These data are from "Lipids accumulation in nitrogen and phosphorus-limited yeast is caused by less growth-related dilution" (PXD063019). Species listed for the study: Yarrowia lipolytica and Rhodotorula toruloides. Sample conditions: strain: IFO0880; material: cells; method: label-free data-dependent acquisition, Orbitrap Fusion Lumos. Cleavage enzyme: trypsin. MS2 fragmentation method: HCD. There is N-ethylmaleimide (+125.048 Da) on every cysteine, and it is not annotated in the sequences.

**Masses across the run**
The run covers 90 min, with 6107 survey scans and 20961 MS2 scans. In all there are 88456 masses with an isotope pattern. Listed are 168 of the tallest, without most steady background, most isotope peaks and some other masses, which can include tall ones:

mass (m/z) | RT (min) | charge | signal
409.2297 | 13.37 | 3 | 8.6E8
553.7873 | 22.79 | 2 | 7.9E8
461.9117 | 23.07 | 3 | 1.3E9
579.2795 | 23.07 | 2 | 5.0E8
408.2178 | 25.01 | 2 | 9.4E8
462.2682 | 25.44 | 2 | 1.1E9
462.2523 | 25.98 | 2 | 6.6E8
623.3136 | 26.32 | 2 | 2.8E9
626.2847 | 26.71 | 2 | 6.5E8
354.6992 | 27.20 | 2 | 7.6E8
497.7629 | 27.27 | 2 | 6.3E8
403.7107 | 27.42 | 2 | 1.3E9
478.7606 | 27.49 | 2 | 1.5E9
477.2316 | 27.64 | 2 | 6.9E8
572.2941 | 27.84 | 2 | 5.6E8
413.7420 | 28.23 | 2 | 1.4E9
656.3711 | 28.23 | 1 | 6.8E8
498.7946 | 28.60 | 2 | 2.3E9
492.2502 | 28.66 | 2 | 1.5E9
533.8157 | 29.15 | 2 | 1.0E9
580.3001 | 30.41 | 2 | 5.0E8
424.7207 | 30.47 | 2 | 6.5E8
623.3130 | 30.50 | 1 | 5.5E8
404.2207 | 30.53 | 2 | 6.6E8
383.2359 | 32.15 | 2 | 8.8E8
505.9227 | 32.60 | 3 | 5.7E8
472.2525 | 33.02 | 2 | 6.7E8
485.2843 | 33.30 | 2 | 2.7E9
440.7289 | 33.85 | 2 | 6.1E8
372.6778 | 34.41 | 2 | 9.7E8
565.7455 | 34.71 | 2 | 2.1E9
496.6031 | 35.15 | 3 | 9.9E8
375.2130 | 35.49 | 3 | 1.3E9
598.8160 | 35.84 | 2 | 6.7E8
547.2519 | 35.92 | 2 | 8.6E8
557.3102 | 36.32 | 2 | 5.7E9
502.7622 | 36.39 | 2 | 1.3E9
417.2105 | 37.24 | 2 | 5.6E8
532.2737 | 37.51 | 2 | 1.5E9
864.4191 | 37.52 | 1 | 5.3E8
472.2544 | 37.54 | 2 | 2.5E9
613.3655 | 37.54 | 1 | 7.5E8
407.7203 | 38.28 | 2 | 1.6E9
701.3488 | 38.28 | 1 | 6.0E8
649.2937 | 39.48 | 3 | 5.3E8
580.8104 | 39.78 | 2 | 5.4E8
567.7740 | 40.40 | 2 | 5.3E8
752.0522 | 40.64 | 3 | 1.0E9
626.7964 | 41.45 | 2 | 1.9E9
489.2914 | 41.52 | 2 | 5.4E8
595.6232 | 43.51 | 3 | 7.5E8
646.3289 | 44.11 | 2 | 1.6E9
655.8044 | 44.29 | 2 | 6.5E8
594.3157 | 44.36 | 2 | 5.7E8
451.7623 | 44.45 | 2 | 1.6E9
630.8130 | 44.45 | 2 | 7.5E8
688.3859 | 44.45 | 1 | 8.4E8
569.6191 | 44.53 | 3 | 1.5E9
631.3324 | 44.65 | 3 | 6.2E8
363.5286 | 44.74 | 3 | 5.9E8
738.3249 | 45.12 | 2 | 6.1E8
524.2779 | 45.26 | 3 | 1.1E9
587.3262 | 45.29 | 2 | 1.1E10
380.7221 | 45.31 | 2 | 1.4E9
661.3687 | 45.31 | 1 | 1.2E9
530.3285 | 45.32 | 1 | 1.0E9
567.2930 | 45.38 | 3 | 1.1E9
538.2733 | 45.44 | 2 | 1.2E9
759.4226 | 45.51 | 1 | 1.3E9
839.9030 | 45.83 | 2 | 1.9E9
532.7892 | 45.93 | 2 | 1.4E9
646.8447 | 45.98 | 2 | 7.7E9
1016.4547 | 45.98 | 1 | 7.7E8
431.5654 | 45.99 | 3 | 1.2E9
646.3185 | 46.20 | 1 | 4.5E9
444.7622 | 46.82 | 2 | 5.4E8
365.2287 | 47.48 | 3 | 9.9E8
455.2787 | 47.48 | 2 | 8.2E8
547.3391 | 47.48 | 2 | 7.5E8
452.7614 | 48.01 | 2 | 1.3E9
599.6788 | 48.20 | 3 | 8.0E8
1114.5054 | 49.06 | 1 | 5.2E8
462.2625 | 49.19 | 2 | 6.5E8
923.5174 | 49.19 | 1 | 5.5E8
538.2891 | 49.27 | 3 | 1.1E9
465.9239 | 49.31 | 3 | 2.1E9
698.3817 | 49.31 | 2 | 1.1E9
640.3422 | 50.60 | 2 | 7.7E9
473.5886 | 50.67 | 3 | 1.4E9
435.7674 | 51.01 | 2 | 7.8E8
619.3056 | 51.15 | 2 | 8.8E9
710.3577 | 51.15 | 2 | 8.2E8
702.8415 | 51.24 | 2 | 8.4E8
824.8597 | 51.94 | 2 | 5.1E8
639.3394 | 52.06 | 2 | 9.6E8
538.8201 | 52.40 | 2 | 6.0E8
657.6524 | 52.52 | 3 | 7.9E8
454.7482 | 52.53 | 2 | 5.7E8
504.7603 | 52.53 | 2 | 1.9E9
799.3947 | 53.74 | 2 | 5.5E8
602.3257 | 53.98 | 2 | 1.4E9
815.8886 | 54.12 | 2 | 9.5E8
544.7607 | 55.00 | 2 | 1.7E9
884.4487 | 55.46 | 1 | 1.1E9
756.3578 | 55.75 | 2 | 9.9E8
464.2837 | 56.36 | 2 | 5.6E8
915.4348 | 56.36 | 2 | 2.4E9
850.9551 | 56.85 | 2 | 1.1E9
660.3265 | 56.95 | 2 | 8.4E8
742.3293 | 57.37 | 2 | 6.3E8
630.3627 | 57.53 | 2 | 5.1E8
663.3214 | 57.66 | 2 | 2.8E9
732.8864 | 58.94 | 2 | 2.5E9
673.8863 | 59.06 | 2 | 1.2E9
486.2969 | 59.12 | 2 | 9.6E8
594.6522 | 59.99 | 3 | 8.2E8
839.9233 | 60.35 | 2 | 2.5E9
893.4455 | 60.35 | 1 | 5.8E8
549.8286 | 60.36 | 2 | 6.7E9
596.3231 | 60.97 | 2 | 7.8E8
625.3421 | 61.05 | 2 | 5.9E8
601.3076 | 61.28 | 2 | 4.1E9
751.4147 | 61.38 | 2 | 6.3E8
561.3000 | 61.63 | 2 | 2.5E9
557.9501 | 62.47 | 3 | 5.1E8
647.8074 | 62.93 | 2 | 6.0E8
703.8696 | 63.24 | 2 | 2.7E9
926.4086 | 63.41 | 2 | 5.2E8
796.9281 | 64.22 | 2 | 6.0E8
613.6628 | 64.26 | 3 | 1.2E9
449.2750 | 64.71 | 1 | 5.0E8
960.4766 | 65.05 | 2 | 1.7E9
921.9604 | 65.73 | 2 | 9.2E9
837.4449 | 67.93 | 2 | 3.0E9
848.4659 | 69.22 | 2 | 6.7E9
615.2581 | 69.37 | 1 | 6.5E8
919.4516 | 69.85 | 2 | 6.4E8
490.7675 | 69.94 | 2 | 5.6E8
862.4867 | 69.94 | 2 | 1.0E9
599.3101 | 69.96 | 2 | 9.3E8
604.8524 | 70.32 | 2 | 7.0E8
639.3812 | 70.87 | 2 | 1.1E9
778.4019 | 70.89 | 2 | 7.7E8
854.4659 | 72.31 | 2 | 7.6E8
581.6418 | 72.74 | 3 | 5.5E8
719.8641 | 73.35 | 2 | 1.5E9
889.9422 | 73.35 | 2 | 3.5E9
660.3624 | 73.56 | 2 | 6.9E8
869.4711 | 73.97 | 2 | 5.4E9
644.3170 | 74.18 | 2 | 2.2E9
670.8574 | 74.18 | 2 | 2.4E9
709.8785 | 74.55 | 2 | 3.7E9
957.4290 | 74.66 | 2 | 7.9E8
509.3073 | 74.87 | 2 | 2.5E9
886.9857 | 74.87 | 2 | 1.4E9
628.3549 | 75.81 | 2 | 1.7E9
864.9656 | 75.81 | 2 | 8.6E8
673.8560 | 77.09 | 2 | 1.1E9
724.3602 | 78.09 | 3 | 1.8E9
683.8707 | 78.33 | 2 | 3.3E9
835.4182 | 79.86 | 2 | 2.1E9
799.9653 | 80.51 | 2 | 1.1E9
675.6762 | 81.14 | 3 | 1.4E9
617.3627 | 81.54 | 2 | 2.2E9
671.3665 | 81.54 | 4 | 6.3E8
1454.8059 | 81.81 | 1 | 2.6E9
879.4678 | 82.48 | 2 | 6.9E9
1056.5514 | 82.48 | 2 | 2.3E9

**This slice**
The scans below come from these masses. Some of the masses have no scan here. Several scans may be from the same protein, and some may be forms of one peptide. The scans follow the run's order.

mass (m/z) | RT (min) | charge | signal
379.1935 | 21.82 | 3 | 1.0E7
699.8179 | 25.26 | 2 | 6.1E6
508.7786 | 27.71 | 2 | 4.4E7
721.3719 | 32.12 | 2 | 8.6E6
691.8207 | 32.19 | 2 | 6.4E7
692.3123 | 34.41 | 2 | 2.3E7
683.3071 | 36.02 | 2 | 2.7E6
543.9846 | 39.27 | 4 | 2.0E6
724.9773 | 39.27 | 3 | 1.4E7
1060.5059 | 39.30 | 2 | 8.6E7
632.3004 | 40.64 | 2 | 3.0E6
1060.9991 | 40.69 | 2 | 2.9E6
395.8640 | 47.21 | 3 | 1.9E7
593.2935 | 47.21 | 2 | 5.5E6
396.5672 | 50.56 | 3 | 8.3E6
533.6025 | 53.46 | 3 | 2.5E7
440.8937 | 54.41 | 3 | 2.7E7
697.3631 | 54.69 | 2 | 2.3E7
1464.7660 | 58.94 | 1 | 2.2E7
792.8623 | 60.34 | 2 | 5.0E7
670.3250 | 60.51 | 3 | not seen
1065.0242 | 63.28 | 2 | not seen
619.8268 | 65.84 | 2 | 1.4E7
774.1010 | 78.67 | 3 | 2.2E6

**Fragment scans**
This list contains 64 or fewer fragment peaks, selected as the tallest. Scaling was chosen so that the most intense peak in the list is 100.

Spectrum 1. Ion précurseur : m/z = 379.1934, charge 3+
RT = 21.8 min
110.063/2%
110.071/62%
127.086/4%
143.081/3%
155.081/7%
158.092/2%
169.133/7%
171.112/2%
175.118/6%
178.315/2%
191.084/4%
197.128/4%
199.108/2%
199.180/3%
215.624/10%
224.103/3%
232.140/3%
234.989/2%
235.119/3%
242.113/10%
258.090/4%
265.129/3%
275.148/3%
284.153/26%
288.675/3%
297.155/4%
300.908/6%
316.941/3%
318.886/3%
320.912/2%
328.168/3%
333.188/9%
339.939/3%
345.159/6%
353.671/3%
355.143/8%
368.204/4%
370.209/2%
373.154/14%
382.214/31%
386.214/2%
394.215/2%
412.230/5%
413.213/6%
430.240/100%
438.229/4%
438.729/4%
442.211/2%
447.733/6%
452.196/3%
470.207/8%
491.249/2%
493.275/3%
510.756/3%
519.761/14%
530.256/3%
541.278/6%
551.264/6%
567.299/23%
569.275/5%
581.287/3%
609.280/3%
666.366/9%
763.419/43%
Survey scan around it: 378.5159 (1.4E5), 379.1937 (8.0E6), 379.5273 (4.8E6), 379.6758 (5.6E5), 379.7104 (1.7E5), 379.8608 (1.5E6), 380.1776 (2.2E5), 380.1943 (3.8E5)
Peak labels: y1 (175.118), y2 (232.140), y3 (333.188), y4 (430.240), y4^2 (215.624), y5 (567.299), y5^2 (284.153), y6 (666.366), y7 (763.419), y7^2 (382.214), y8^2 (447.733), y9^2 (491.249), y10^2 (519.761), b2 (155.081), b3 (242.113), b4 (373.154), b5 (470.207), b6 (569.275), b7^2 (353.671), y1-NH3 (158.092), y4-H2O (412.230), y4-NH3 (413.213), y5-H2O^2 (275.148), y8-H2O^2 (438.729), y10-H2O^2 (510.756), b3-H2O (224.103), b4-H2O (355.143), b5-H2O (452.196), b6-H2O (551.264), a2 (127.086), a4 (345.159), a5 (442.211), a6 (541.278), int(PV-CO) (169.133), int(PT-CO) (171.112), int(PV) (197.128), int(PT) (199.108), int(HP) (235.119), int(MPV) (328.168), imm H (110.071)
Ranked matches:
* PGSMPVHPTGR (secure)

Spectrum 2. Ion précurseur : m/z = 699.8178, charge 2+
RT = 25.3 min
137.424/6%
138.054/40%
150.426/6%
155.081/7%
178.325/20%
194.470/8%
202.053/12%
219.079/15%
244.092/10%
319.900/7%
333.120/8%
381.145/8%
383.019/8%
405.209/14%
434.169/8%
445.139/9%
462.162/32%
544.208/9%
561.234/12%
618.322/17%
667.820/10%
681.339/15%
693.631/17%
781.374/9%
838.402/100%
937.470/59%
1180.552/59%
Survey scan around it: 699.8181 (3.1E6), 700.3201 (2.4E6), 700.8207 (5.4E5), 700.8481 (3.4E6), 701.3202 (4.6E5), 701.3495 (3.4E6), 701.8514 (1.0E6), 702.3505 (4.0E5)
Peak labels: y4 (405.209), y6 (618.322), y7 (781.374), y8 (838.402), y9 (937.470), y11 (1180.552), b2 (219.079), b3 (333.120), b4 (462.162), b5 (561.234), b2-CH4SO (155.081), b4-NH3 (445.139), b5-NH3 (544.208), a4 (434.169), precursor-CH4SO^2 (667.820), int(NE) (244.092)
Ranked matches:
* AM(+15.99)NEVGYNVNGSK (secure)

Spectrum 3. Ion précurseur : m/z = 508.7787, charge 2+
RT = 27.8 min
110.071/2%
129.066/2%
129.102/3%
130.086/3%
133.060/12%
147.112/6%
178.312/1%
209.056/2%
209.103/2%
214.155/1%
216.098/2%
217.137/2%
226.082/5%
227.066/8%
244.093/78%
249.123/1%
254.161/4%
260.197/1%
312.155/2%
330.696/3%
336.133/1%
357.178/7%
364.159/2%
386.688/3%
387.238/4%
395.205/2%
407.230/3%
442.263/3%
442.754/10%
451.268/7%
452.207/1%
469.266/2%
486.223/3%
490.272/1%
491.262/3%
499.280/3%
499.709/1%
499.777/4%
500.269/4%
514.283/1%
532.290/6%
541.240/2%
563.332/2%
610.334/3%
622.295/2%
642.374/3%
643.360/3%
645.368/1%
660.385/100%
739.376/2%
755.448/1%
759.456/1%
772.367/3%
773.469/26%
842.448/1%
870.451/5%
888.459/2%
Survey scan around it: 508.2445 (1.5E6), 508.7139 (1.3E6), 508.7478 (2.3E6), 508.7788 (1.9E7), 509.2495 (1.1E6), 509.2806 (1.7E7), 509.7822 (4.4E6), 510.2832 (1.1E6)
Peak labels: y1 (147.112), y3 (407.230), y4 (563.332), y5 (660.385), y5^2 (330.696), y6 (773.469), y6^2 (387.238), y7^2 (451.268), b2 (244.093), b3 (357.178), b5 (610.334), b7 (870.451), y1-H2O (129.102), y1-NH3 (130.086), y5-NH3 (643.360), y7-NH3^2 (442.754), b2-H2O (226.082), b2-NH3 (227.066), a2 (216.098), precursor-H2O^2 (499.777), precursor-NH3^2 (500.269), int(PR) (254.161)
Ranked matches:
* DQIPRPYK (secure)

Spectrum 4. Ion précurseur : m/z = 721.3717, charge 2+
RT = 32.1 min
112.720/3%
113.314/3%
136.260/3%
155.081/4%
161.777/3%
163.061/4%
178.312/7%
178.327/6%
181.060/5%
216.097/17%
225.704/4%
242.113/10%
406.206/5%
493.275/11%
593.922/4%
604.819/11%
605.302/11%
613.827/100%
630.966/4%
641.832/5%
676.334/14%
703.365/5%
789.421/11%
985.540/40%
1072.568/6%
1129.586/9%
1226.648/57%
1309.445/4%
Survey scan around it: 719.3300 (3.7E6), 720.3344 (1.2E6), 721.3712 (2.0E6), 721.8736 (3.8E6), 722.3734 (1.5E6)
Peak labels: y4 (406.206), y6 (605.302), y7 (676.334), y8 (789.421), y10 (985.540), y10^2 (493.275), y11 (1072.568), y12 (1129.586), y13 (1226.648), y13^2 (613.827), b2 (216.097), y13-H2O^2 (604.819), int(PG) (155.081), int(PGS) (242.113)
Ranked matches:
* SQPGSPVLAAQGSSR (secure)

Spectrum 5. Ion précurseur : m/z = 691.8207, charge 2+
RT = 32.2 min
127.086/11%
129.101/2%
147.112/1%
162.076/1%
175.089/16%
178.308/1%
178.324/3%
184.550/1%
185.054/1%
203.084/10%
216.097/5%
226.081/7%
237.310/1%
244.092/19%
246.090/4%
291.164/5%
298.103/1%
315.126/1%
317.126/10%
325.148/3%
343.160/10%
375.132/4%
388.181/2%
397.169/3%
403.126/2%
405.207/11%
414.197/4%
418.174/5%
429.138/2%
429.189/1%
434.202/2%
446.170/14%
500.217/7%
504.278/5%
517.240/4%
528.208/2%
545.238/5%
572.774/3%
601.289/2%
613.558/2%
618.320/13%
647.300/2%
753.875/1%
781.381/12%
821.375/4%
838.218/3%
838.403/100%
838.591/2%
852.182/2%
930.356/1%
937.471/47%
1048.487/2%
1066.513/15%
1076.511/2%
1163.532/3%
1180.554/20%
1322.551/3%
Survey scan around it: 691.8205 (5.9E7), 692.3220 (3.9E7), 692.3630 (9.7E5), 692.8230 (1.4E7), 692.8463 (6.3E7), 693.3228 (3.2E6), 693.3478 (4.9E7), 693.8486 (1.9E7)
Against scan 2, the neutral mass is about 15.99 Da lighter. The peaks in common include scan 2's y4, y6, y7, y8, y9 and y11. Shifted by that mass: that scan's b2 to 203.084, b3 to 317.126, b4 to 446.170, b5 to 545.238.
Peak labels: y1 (147.112), y3 (291.164), y4 (405.207), y5 (504.278), y6 (618.320), y7 (781.381), y8 (838.403), y9 (937.471), y10 (1066.513), y11 (1180.554), b2 (203.084), b3 (317.126), b4 (446.170), b5 (545.238), y1-H2O (129.101), y4-NH3 (388.181), y6-NH3 (601.289), y8-NH3 (821.375), y11-NH3 (1163.532), y12-H2O^2 (647.300), b4-NH3 (429.138), b5-NH3 (528.208), a2 (175.089), a4 (418.174), a5 (517.240), int(NE-CO) (216.097), int(NE-H2O) (226.081), int(NE) (244.092), int(MN) (246.090), int(NEV-H2O) (325.148), int(NEV) (343.160), int(MNE) (375.132), int(VGYN) (434.202)
Ranked matches:
* AMNEVGYNVNGSK (secure)

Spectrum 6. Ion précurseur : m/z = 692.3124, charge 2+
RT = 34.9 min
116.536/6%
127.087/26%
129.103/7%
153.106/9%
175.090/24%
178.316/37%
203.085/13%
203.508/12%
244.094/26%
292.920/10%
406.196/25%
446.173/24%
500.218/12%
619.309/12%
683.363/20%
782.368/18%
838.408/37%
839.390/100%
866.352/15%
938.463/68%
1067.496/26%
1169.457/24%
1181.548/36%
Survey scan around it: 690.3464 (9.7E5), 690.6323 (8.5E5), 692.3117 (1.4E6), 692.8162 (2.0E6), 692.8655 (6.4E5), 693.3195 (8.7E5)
Compared with scan 5, this peptide measures about 0.98 Da heavier. Recurring here: that scan's b2 and b4. Shifted by that mass: that scan's y4 to 406.196, y6 to 619.309, y7 to 782.368, y8 to 839.390, y9 to 938.463.
Peak labels: y4 (406.196), y6 (619.309), y7 (782.368), y8 (839.390), y9 (938.463), y10 (1067.496), y11 (1181.548), b2 (203.085), b4 (446.173), y1-H2O (129.103), a2 (175.090), int(NE) (244.094)
Ranked matches:
* AMNEVGYNVN(+0.98)GSK (probable)

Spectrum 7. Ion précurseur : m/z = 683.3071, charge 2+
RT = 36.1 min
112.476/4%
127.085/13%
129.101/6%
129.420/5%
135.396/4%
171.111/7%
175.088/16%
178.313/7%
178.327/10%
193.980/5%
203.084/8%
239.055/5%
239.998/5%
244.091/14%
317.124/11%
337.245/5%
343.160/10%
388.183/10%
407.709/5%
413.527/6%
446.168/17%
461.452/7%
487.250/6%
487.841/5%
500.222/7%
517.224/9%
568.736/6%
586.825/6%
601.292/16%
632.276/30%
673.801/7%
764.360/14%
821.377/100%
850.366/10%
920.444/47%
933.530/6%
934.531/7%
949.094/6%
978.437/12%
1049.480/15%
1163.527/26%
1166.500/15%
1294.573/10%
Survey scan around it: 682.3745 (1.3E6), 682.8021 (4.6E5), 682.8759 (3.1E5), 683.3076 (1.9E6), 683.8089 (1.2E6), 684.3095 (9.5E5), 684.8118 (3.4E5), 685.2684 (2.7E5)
Against scan 5, the neutral mass is about 17.03 Da lighter. Recurring here: scan 5's b2, b3 and b4. Moved by the same mass: that scan's y4 to 388.183, y5 to 487.250, y6 to 601.292, y7 to 764.360, y8 to 821.377.
Peak labels: y4 (388.183), y5 (487.250), y6 (601.292), y7 (764.360), y8 (821.377), y9 (920.444), y10 (1049.480), y11 (1163.527), y12 (1294.573), b2 (203.084), b3 (317.124), b4 (446.168), b9 (978.437), y1-H2O (129.101), a2 (175.088), int(NE) (244.091), int(NEV) (343.160)
Ranked matches:
* AMNEVGYNVN(-17.03)GSK (favoured)

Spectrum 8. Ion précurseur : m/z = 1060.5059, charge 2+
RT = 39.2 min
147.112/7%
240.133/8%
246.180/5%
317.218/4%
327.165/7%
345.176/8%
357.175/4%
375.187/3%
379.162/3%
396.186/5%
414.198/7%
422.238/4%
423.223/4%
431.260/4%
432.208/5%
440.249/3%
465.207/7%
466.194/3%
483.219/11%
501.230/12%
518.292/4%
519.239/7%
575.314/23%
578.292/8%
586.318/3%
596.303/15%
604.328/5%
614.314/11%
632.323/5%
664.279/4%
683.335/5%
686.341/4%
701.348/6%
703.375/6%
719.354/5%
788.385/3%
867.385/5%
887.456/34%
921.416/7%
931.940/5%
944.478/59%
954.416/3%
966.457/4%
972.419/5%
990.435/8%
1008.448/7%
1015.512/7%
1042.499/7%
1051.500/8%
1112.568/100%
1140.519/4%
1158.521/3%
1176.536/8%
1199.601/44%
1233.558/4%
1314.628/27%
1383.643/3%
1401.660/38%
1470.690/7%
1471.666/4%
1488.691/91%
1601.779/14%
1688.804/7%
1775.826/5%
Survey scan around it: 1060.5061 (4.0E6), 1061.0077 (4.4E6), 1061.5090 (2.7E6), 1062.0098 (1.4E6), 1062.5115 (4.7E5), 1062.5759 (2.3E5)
Peak labels: y1 (147.112), y2 (246.180), y3 (317.218), y4 (431.260), y5 (518.292), y6 (575.314), y7 (703.375), y9 (887.456), y10 (944.478), y11 (1015.512), y12 (1112.568), y13 (1199.601), y14 (1314.628), y15 (1401.660), y16 (1488.691), y17 (1601.779), y18 (1688.804), y19 (1775.826), y20^2 (931.940), b4 (345.176), b5 (432.208), b6 (519.239), b7 (632.323), b8 (719.354), b10 (921.416), b11 (1008.448), b13 (1176.536), b14 (1233.558), y7-NH3 (686.341), y15-H2O (1383.643), y16-H2O (1470.690), y16-NH3 (1471.666), b3-H2O (240.133), b4-H2O (327.165), b5-H2O (414.198), b6-H2O (501.230), b7-H2O (614.314), b9-H2O (788.385), b11-H2O (990.435), b13-H2O (1158.521), a7 (604.328), precursor-H2O^2 (1051.500), int(SLSS) (375.187)
Ranked matches:
* GSLSSSISSDSPAGPSQGSNAVK (secure)

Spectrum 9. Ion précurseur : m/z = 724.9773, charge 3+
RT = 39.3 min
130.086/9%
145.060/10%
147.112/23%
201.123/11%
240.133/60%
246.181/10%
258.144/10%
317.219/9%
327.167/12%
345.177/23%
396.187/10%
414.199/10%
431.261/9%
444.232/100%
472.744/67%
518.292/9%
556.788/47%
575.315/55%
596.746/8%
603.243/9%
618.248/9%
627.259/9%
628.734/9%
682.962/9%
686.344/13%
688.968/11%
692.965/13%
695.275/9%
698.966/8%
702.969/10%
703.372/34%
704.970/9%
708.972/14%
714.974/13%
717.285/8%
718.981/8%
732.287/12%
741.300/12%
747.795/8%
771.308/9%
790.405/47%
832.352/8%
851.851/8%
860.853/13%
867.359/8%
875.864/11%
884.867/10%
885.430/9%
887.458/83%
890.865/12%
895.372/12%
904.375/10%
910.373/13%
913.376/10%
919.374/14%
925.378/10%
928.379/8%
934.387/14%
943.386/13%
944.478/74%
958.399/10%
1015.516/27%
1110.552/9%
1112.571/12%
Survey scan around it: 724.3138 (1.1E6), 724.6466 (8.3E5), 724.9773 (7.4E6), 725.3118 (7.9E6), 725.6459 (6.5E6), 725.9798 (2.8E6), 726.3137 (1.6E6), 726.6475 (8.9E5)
Against scan 8, this peptide measures about 52.91 Da heavier. The peaks in common include scan 8's y4, y5, y6, y7, y9, y10, y11 and y12. Shifted by that mass, divided by the ion's charge: scan 8's y20^2 to 958.399.
Peak labels: y1 (147.112), y2 (246.181), y3 (317.219), y4 (431.261), y5 (518.292), y6 (575.315), y7 (703.372), y8 (790.405), y9 (887.458), y9^2 (444.232), y10 (944.478), y10^2 (472.744), y11 (1015.516), y12 (1112.571), y12^2 (556.788), y16^2 (771.308), y20^2 (958.399), b2 (145.060), b3 (258.144), b4 (345.177), y1-NH3 (130.086), y7-NH3 (686.344), b3-H2O (240.133), b4-H2O (327.167), b5-H2O (414.199), precursor-H2O^3 (718.981), int(SL) (201.123)
Ranked matches:
* GSLSSSISSDSPAGPSQGSNAVK, carrying an iron(III) ion in place of three protons (+52.911 Da) at an undetermined site (probable)

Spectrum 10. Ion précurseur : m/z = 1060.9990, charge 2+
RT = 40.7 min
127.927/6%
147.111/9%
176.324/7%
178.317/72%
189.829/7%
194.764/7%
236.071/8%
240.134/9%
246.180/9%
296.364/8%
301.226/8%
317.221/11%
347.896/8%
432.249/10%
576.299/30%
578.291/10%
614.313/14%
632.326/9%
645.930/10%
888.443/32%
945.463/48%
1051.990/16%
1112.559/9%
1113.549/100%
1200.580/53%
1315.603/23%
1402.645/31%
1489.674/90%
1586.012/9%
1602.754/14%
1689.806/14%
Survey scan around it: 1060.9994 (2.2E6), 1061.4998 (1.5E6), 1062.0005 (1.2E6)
Relative to scan 8, this peptide measures about 0.99 Da heavier. Shared peaks include that scan's b7, y1, y2 and y3. Shifted by that mass: scan 8's y4 to 432.249, y6 to 576.299, y9 to 888.443, y10 to 945.463, y12 to 1113.549.
Peak labels: y1 (147.111), y2 (246.180), y3 (317.221), y4 (432.249), y6 (576.299), y9 (888.443), y10 (945.463), y12 (1113.549), y13 (1200.580), y14 (1315.603), y15 (1402.645), y16 (1489.674), y18 (1689.806), b7 (632.326), b18 (1602.754), b3-H2O (240.134), b7-H2O (614.313), precursor-H2O^2 (1051.990)
Ranked matches:
* GSLSSSISSDSPAGPSQGSN(+0.98)AVK (secure)

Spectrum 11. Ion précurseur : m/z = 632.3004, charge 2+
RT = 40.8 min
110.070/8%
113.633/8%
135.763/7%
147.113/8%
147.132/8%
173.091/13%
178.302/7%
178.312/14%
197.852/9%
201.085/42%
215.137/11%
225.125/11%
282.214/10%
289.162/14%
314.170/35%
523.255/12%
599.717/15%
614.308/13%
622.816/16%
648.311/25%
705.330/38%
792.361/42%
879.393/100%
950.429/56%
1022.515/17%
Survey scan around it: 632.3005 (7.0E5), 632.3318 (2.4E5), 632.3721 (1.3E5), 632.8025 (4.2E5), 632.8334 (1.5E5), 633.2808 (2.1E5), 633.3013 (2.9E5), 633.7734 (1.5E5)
Peak labels: y2 (289.162), y5 (648.311), y6 (705.330), y7 (792.361), y8 (879.393), y9 (950.429), b2 (201.085), b3 (314.170), y10-H2O^2 (523.255), a2 (173.091)
Ranked matches:
* AELASSGPFDNR (secure)

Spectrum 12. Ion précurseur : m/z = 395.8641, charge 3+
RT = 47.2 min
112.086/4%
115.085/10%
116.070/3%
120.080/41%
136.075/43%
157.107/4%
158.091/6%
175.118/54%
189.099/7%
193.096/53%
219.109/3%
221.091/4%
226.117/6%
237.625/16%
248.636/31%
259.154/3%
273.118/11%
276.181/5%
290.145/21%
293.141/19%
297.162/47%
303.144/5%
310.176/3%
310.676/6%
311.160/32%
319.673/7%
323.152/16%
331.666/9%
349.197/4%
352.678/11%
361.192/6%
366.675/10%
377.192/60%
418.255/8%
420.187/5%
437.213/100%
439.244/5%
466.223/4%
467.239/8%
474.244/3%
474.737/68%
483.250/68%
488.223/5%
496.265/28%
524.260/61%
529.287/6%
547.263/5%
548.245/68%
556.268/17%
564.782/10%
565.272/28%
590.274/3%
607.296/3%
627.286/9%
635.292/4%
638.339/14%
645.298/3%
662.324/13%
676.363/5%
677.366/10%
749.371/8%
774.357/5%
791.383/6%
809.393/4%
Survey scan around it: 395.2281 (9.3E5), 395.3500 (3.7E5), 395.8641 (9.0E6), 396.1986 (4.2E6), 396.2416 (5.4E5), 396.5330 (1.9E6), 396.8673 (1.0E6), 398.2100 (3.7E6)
Peak labels: y1 (175.118), y2 (290.145), y3 (437.213), y3^2 (219.109), y4 (565.272), y5 (662.324), y5^2 (331.666), y6 (809.393), y7^2 (483.250), y8^2 (564.782), b2 (221.091), b3 (377.192), b3^2 (189.099), b4 (524.260), b5^2 (311.160), b6 (749.371), y1-H2O (157.107), y1-NH3 (158.091), y2-NH3 (273.118), y3-NH3 (420.187), y4-H2O (547.263), y4-NH3 (548.245), y5-NH3 (645.298), y5-NH3^2 (323.152), y6-H2O (791.383), y7-H2O^2 (474.244), y7-NH3^2 (474.737), y8-NH3^2 (556.268), b6-NH3^2 (366.675), a2 (193.096), a3 (349.197), a4 (496.265), int(PQ) (226.117), int(YRF) (467.239), int(RFPQ) (529.287), imm R-NH3 (112.086), imm F (120.080), imm Y (136.075)
Ranked matches:
* GYRFPQFDR (secure)

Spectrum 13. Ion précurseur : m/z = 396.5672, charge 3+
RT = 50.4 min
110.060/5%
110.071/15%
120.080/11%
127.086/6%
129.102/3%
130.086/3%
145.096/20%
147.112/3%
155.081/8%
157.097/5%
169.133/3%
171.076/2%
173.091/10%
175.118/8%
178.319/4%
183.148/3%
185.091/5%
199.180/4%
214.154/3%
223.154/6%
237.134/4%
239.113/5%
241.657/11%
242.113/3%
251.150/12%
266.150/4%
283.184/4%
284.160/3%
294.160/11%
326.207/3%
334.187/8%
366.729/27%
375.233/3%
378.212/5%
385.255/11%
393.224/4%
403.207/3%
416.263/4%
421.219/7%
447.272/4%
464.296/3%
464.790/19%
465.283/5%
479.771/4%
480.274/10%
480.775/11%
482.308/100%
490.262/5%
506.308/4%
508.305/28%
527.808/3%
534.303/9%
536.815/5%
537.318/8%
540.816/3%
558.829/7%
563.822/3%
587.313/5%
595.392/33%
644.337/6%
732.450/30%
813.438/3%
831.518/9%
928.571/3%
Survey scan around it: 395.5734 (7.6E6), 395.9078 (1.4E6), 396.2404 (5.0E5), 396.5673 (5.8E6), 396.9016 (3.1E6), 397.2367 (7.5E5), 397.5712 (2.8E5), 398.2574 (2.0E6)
Peak labels: y1 (175.118), y3 (385.255), y4 (482.308), y4^2 (241.657), y5 (595.392), y6 (732.450), y6^2 (366.729), y7 (831.518), y7^2 (416.263), y8 (928.571), y8^2 (464.790), y9^2 (508.305), y10^2 (558.829), b2 (173.091), y4-H2O (464.296), y4-NH3 (465.283), b2-H2O (155.081), b3-H2O (242.113), a2 (145.096), int(SP-CO) (157.097), int(SP) (185.091), int(HL-CO) (223.154), int(VH) (237.134), int(HL) (251.150), int(SPV-H2O) (266.150), int(SPV) (284.160), int(PVH) (334.187), int(SPVH) (421.219), int(PVHL) (447.272), imm H (110.071)
Ranked matches:
* ATSPVHLPPLR (secure)

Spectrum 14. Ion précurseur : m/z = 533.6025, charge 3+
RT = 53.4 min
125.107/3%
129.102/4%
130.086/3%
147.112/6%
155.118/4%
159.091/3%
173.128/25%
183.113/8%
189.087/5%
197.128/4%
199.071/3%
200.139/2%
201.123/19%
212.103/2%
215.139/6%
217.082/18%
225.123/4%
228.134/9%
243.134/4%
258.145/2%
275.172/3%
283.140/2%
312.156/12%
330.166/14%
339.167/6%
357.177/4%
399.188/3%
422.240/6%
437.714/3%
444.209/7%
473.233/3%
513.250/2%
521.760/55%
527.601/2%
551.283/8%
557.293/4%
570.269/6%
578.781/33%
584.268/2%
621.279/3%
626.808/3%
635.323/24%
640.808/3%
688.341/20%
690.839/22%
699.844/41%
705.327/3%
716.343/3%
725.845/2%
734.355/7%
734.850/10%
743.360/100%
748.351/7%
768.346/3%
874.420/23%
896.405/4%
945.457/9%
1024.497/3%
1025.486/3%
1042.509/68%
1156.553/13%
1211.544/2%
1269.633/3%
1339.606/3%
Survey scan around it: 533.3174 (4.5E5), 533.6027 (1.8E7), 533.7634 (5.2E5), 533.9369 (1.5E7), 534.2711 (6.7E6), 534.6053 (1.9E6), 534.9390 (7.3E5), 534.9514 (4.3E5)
Peak labels: y1 (147.112), y2 (275.172), y3 (422.240), y4 (551.283), y5 (688.341), y6 (874.420), y6^2 (437.714), y7 (945.457), y7^2 (473.233), y8 (1042.509), y8^2 (521.760), y9 (1156.553), y9^2 (578.781), y10 (1269.633), y10^2 (635.323), y11^2 (699.844), y12^2 (743.360), b2 (201.123), b3 (330.166), b5 (557.293), y1-H2O (129.102), y1-NH3 (130.086), y2-NH3 (258.145), y8-H2O (1024.497), y8-NH3 (1025.486), y8-NH3^2 (513.250), y9-NH3^2 (570.269), y10-NH3^2 (626.808), y11-H2O^2 (690.839), y12-H2O^2 (734.355), y12-NH3^2 (734.850), b2-H2O (183.113), b3-H2O (312.156), a2 (173.128), precursor-H2O^3 (527.601), int(SE-CO) (189.087), int(SE-H2O) (199.071), int(LN-CO) (200.139), int(NP) (212.103), int(EL-CO) (215.139), int(SE) (217.082), int(EL-H2O) (225.123), int(LN) (228.134), int(EL) (243.134), int(NPA) (283.140), int(ELN-H2O) (339.167), int(ELN) (357.177), int(SELN) (444.209), int(PAWHE) (621.279), int(PAWHEF) (768.346), imm W (159.091)
Ranked matches:
* LSELNPAWHEFQK (secure)

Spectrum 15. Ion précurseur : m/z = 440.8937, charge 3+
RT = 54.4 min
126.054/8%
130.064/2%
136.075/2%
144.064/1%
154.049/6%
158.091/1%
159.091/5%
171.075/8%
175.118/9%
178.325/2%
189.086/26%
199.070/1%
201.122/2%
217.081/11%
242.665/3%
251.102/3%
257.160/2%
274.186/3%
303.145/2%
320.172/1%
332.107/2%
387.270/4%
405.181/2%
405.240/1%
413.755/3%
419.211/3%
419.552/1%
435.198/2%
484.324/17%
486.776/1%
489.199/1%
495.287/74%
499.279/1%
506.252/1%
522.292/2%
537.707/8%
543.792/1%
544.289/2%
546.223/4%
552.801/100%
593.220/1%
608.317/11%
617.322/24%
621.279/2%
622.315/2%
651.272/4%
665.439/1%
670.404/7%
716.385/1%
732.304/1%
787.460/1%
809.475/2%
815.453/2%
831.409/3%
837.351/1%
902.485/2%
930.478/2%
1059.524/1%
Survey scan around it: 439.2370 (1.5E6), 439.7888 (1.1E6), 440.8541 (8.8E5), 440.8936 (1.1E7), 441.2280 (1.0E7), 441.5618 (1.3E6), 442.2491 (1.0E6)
Peak labels: y1 (175.118), y2 (274.186), y3 (387.270), y4 (484.324), y4^2 (242.665), y5 (670.404), y6^2 (413.755), y7^2 (495.287), y8^2 (552.801), y9^2 (617.322), b2 (217.081), b3 (332.107), b5 (651.272), b6 (837.351), y1-NH3 (158.091), y2-NH3 (257.160), y6-NH3 (809.475), y6-NH3^2 (405.240), y7-NH3^2 (486.776), y8-H2O^2 (543.792), y8-NH3^2 (544.289), y9-H2O^2 (608.317), b2-H2O (199.070), a2 (189.086), int(YR) (320.172), int(DYR) (435.198), int(YRW) (506.252), int(DYRW) (621.279), imm Y (136.075), imm W (159.091)
Ranked matches:
* SEDYRWPLVR (secure)

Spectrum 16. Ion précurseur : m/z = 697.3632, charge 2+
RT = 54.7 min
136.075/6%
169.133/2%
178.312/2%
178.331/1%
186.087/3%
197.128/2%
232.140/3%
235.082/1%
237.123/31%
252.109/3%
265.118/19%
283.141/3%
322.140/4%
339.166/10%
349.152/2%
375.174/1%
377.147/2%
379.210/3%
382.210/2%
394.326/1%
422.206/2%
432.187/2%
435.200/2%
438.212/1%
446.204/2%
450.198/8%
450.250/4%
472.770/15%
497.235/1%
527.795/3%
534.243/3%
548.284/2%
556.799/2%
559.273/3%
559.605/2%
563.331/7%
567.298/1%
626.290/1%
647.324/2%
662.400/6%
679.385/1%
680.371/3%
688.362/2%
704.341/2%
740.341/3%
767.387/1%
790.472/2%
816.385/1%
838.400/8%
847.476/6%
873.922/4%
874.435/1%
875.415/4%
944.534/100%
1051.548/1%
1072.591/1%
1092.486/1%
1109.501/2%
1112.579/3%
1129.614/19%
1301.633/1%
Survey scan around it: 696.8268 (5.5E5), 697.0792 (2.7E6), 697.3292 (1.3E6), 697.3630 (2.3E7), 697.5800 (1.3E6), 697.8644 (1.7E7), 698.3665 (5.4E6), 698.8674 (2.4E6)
Peak labels: y2 (232.140), y3 (379.210), y4 (450.250), y5 (563.331), y6 (662.400), y8 (847.476), y9 (944.534), y9^2 (472.770), y10 (1072.591), y11 (1129.614), b2 (265.118), b3 (322.140), b4 (450.198), y11-NH3 (1112.579), y11-NH3^2 (556.799), b4-H2O (432.187), a2 (237.123), a4 (422.206), precursor-H2O^2 (688.362), int(GQ) (186.087), int(GQP) (283.141), int(YGQ) (349.152), int(PGQV) (382.210), int(YGQP) (446.204), imm Y (136.075)
Ranked matches:
* TYGQPGQVIAFGR (secure)

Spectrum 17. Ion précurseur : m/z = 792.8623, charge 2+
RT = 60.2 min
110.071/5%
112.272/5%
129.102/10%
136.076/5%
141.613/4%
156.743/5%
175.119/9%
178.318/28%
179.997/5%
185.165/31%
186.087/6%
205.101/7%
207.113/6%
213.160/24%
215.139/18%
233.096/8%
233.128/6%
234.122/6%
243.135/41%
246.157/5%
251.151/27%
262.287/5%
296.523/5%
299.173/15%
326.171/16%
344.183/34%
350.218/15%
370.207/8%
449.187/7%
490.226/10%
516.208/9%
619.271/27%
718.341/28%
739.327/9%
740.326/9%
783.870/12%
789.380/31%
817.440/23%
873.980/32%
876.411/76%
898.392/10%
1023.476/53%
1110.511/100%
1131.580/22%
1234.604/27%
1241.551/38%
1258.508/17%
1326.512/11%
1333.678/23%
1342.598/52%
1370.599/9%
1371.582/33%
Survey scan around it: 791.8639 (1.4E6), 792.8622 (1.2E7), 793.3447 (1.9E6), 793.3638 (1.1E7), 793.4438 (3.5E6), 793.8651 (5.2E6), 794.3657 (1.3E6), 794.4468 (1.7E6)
Peak labels: y1 (175.119), y2 (246.157), y4 (490.226), y5 (619.271), y6 (718.341), y7 (789.380), y8 (876.411), y9 (1023.476), y10 (1110.511), y11 (1241.551), y12 (1342.598), b2 (243.135), b3 (344.183), b3-H2O (326.171), a2 (215.139), precursor-H2O^2 (783.870), int(TM-CO) (205.101), int(TM) (233.096)
Ranked matches:
* IETMSFSAVEDEAR (secure)

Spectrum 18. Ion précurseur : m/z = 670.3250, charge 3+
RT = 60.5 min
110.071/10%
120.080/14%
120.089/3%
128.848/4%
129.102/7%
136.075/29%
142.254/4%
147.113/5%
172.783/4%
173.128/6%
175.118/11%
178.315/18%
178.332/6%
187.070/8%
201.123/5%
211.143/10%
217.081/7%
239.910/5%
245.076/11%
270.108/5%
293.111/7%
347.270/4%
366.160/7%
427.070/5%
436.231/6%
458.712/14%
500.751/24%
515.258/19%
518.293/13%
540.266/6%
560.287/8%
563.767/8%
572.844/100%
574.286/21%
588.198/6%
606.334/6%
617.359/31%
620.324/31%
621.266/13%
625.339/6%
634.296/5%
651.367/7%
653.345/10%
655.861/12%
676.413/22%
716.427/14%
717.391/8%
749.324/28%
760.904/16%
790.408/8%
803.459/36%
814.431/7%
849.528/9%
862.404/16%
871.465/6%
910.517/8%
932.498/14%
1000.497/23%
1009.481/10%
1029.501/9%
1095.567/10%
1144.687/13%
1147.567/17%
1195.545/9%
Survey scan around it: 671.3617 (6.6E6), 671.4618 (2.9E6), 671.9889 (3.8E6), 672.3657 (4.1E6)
Peak labels: y1 (175.118), y5 (621.266), y6 (749.324), y7 (862.404), y8 (1009.481), y10 (1195.545), b5 (651.367), b6 (814.431), b7 (871.465), b7^2 (436.231), b8 (1000.497), b8^2 (500.751), b9 (1147.567), b9^2 (574.286), y6-H2O^2 (366.160), imm H (110.071), imm F (120.080), imm Y (136.075)
Ranked matches:
* HRPIFYGEFIQDEAMR (probable)

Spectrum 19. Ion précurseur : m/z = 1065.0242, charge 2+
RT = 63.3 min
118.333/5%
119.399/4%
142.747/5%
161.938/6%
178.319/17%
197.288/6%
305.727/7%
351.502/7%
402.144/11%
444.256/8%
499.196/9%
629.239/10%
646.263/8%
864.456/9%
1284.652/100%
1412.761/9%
Peak labels: y12 (1284.652), y16^2 (864.456), b3 (402.144), b4 (499.196), b5 (646.263), b5-NH3 (629.239)
Ranked matches:
* (+42.01)-MNNPFAKPPQTELSSAAQR (probable)

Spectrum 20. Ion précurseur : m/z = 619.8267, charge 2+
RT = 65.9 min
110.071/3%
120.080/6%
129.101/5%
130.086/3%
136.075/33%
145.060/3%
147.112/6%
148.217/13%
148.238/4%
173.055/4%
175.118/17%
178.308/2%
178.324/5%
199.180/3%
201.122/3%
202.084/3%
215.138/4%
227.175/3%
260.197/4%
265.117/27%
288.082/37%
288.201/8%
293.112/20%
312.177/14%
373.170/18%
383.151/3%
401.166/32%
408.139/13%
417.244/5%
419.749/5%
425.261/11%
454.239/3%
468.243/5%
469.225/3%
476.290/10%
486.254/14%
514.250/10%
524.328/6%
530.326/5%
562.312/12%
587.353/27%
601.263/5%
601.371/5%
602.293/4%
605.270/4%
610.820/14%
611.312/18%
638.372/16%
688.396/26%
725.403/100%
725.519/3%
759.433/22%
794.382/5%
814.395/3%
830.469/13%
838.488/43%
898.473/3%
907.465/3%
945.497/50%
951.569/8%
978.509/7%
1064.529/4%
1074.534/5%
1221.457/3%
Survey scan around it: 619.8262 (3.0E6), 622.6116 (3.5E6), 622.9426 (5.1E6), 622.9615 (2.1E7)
Peak labels: y1 (175.118), y2 (312.177), y3 (425.261), y4 (524.328), y5 (638.372), y6 (725.403), y7 (838.488), y7^2 (419.749), y8 (951.569), y8^2 (476.290), y10^2 (562.312), b2 (173.055), b3 (288.082), b4 (401.166), b5 (514.250), b8 (814.395), b10 (1064.529), b4-H2O (383.151), a2 (145.060), a4 (373.170), a5 (486.254), precursor-H2O^2 (610.820), precursor-NH3^2 (611.312), int(LI-CO) (199.180), int(IS) (201.122), int(SN) (202.084), int(LI) (227.175), imm H (110.071)
Ranked matches:
* N(+0.98)GDLISNVLHR (secure)

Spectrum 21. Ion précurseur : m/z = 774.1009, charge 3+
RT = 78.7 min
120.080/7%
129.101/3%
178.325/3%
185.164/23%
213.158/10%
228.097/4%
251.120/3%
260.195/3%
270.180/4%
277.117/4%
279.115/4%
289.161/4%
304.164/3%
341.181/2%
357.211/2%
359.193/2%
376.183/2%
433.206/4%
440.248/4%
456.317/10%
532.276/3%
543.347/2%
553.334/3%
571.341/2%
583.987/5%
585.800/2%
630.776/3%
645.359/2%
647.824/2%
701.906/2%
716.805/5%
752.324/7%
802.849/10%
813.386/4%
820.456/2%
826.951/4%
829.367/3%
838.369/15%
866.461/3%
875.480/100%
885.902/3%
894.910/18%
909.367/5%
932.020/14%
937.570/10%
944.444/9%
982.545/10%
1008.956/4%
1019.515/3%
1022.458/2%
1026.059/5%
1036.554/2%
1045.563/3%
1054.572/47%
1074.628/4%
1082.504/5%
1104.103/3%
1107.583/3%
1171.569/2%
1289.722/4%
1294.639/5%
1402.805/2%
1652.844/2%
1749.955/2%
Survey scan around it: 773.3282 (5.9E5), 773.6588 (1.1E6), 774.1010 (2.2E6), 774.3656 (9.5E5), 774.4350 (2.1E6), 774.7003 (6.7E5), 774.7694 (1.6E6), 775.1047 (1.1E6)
Peak labels: y2 (260.195), y4 (456.317), y9 (937.570), y10 (1074.628), y12 (1289.722), y12^2 (645.359), y13 (1402.805), y13^2 (701.906), y15^2 (826.951), y16 (1749.955), y16^2 (875.480), y17^2 (932.020), y18^2 (982.545), y19^2 (1026.059), y20^2 (1054.572), y21^2 (1104.103), b2 (213.158), b3 (270.180), b4 (357.211), b6 (571.341), y1-H2O (129.101), y20-H2O^2 (1045.563), b5-H2O (440.248), b6-H2O (553.334), a2 (185.164), a6 (543.347), int(GSTL) (359.193)
Ranked matches:
* LVGSTLPSYLSQHPEAALPVLK (secure)

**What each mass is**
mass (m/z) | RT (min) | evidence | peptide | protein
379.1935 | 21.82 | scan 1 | PGSMPVHPTGR | RHTO0S14e04082g1_1 (A0A061BBZ7)
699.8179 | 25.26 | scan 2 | AM(+15.99)NEVGYNVNGSK | RHTO0S10e05688g1_1 (A0A061B6Z9)
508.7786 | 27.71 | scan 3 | DQIPRPYK | BY PROTMAP: gi|342319048|gb|EGU11000.1| putative DNA-binding protein cre-1 [Rhodotorula glutinis ATCC 204091] (A0A0K3CPK2)
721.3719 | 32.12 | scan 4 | SQPGSPVLAAQGSSR | BY PROTMAP: gi|342319048|gb|EGU11000.1| putative DNA-binding protein cre-1 [Rhodotorula glutinis ATCC 204091] (A0A0K3CPK2)
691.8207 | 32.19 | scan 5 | AMNEVGYNVNGSK | RHTO0S10e05688g1_1 (A0A061B6Z9)
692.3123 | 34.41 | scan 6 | AMNEVGYNVN(+0.98)GSK | RHTO0S10e05688g1_1 (A0A061B6Z9)
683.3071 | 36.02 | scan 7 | AMNEVGYNVN(-17.03)GSK (uncertain) | RHTO0S10e05688g1_1 (A0A061B6Z9), if the peptide is right
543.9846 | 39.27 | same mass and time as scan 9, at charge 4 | GSLSSSISSDSPAGPSQGSNAVK + an iron(III) ion in place of three protons (+52.911 Da) (site open) | BY PROTMAP: gi|472587693|gb|EMS25189.1| DNA polymerase phi subunit [Rhodosporidium toruloides NP11] gi|647398750|emb|CDR42965.1| RHTO0S07e05952g1_1 [Rhodosporidium toruloides] (A0A0K3CL55)
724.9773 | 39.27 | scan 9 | GSLSSSISSDSPAGPSQGSNAVK and an iron(III) ion in place of three protons (+52.911 Da), position not fixed by the fragments | BY PROTMAP: gi|472587693|gb|EMS25189.1| DNA polymerase phi subunit [Rhodosporidium toruloides NP11] gi|647398750|emb|CDR42965.1| RHTO0S07e05952g1_1 [Rhodosporidium toruloides] (A0A0K3CL55)
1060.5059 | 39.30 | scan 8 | GSLSSSISSDSPAGPSQGSNAVK | BY PROTMAP: gi|472587693|gb|EMS25189.1| DNA polymerase phi subunit [Rhodosporidium toruloides NP11] gi|647398750|emb|CDR42965.1| RHTO0S07e05952g1_1 [Rhodosporidium toruloides] (A0A0K3CL55)
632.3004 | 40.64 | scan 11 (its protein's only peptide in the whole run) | AELASSGPFDNR | RHTO0S10e05512g1_1 (A0A061B5D2) (rests on one peptide)
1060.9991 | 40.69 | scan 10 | GSLSSSISSDSPAGPSQGSN(+0.98)AVK | BY PROTMAP: gi|472587693|gb|EMS25189.1| DNA polymerase phi subunit [Rhodosporidium toruloides NP11] gi|647398750|emb|CDR42965.1| RHTO0S07e05952g1_1 [Rhodosporidium toruloides] (A0A0K3CL55)
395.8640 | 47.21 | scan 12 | GYRFPQFDR | BY PROTMAP: gi|342319153|gb|EGU11103.1| VHS domain-containing protein [Rhodotorula glutinis ATCC 204091] (A0A0K3CQX8)
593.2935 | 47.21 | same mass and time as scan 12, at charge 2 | GYRFPQFDR | BY PROTMAP: gi|342319153|gb|EGU11103.1| VHS domain-containing protein [Rhodotorula glutinis ATCC 204091] (A0A0K3CQX8)
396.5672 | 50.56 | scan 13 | ATSPVHLPPLR | BY PROTMAP: gi|342319048|gb|EGU11000.1| putative DNA-binding protein cre-1 [Rhodotorula glutinis ATCC 204091] (A0A0K3CPK2)
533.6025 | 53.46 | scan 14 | LSELNPAWHEFQK | RHTO0S06e10418g1_1 (A0A061AY49)
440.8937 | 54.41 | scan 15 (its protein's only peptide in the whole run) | SEDYRWPLVR | RHTO0S11e06282g1_1 (A0A061B7M6) (rests on one peptide)
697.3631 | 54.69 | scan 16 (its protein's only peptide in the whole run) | TYGQPGQVIAFGR | FGENESH: predicted gene_3.505 protein (A0A0K3CBC2) (rests on one peptide)
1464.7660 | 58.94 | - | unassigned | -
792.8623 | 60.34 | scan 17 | IETMSFSAVEDEAR | RHTO0S10e05688g1_1 (A0A061B6Z9)
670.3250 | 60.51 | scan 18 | HRPIFYGEFIQDEAMR | RHTO0S06e10418g1_1 (A0A061AY49)
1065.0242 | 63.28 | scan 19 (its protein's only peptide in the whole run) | (+42.01)-MNNPFAKPPQTELSSAAQR | Uncharacterized protein (A0A2T0A7X6) (rests on one peptide)
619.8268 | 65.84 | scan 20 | N(+0.98)GDLISNVLHR | RHTO0S14e04082g1_1 (A0A061BBZ7)
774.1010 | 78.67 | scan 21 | LVGSTLPSYLSQHPEAALPVLK | BY PROTMAP: gi|472587693|gb|EMS25189.1| DNA polymerase phi subunit [Rhodosporidium toruloides NP11] gi|647398750|emb|CDR42965.1| RHTO0S07e05952g1_1 [Rhodosporidium toruloides] (A0A0K3CL55)

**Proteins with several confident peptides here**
- Scans 1 and 20: 2 peptides of RHTO0S14e04082g1_1 (RHTO0S_14e04082g, A0A061BBZ7). These scans cover residues 116-126 and 157-167 of its 545 residues.
- Scans 2, 5, 6 and 17: 2 peptides of RHTO0S10e05688g1_1 (RHTO0S_10e05688g, A0A061B6Z9). These scans cover residues 137-149 and 237-250 of its 252 residues. Scan 7 may belong here too.
- Scans 3, 4 and 13: 3 peptides of BY PROTMAP: gi|342319048|gb|EGU11000.1| putative DNA-binding protein cre-1 [Rhodotorula glutinis ATCC 204091] (FGENESH: predicted gene_14.38, A0A0K3CPK2). These scans cover residues 50-57, 585-595 and 647-661 of its 728 residues.
- Scans 8, 9, 10 and 21: 2 peptides of BY PROTMAP: gi|472587693|gb|EMS25189.1| DNA polymerase phi subunit [Rhodosporidium toruloides NP11] gi|647398750|emb|CDR42965.1| RHTO0S07e05952g1_1 [Rhodosporidium toruloides] (FGENESH: predicted gene_7.177, A0A0K3CL55). These scans cover residues 262-284 and 409-430 of its 1271 residues.
- Scans 14 and 18: 2 peptides of RHTO0S06e10418g1_1 (RHTO0S_06e10418g, A0A061AY49). These scans cover residues 76-91 and 200-212 of its 374 residues.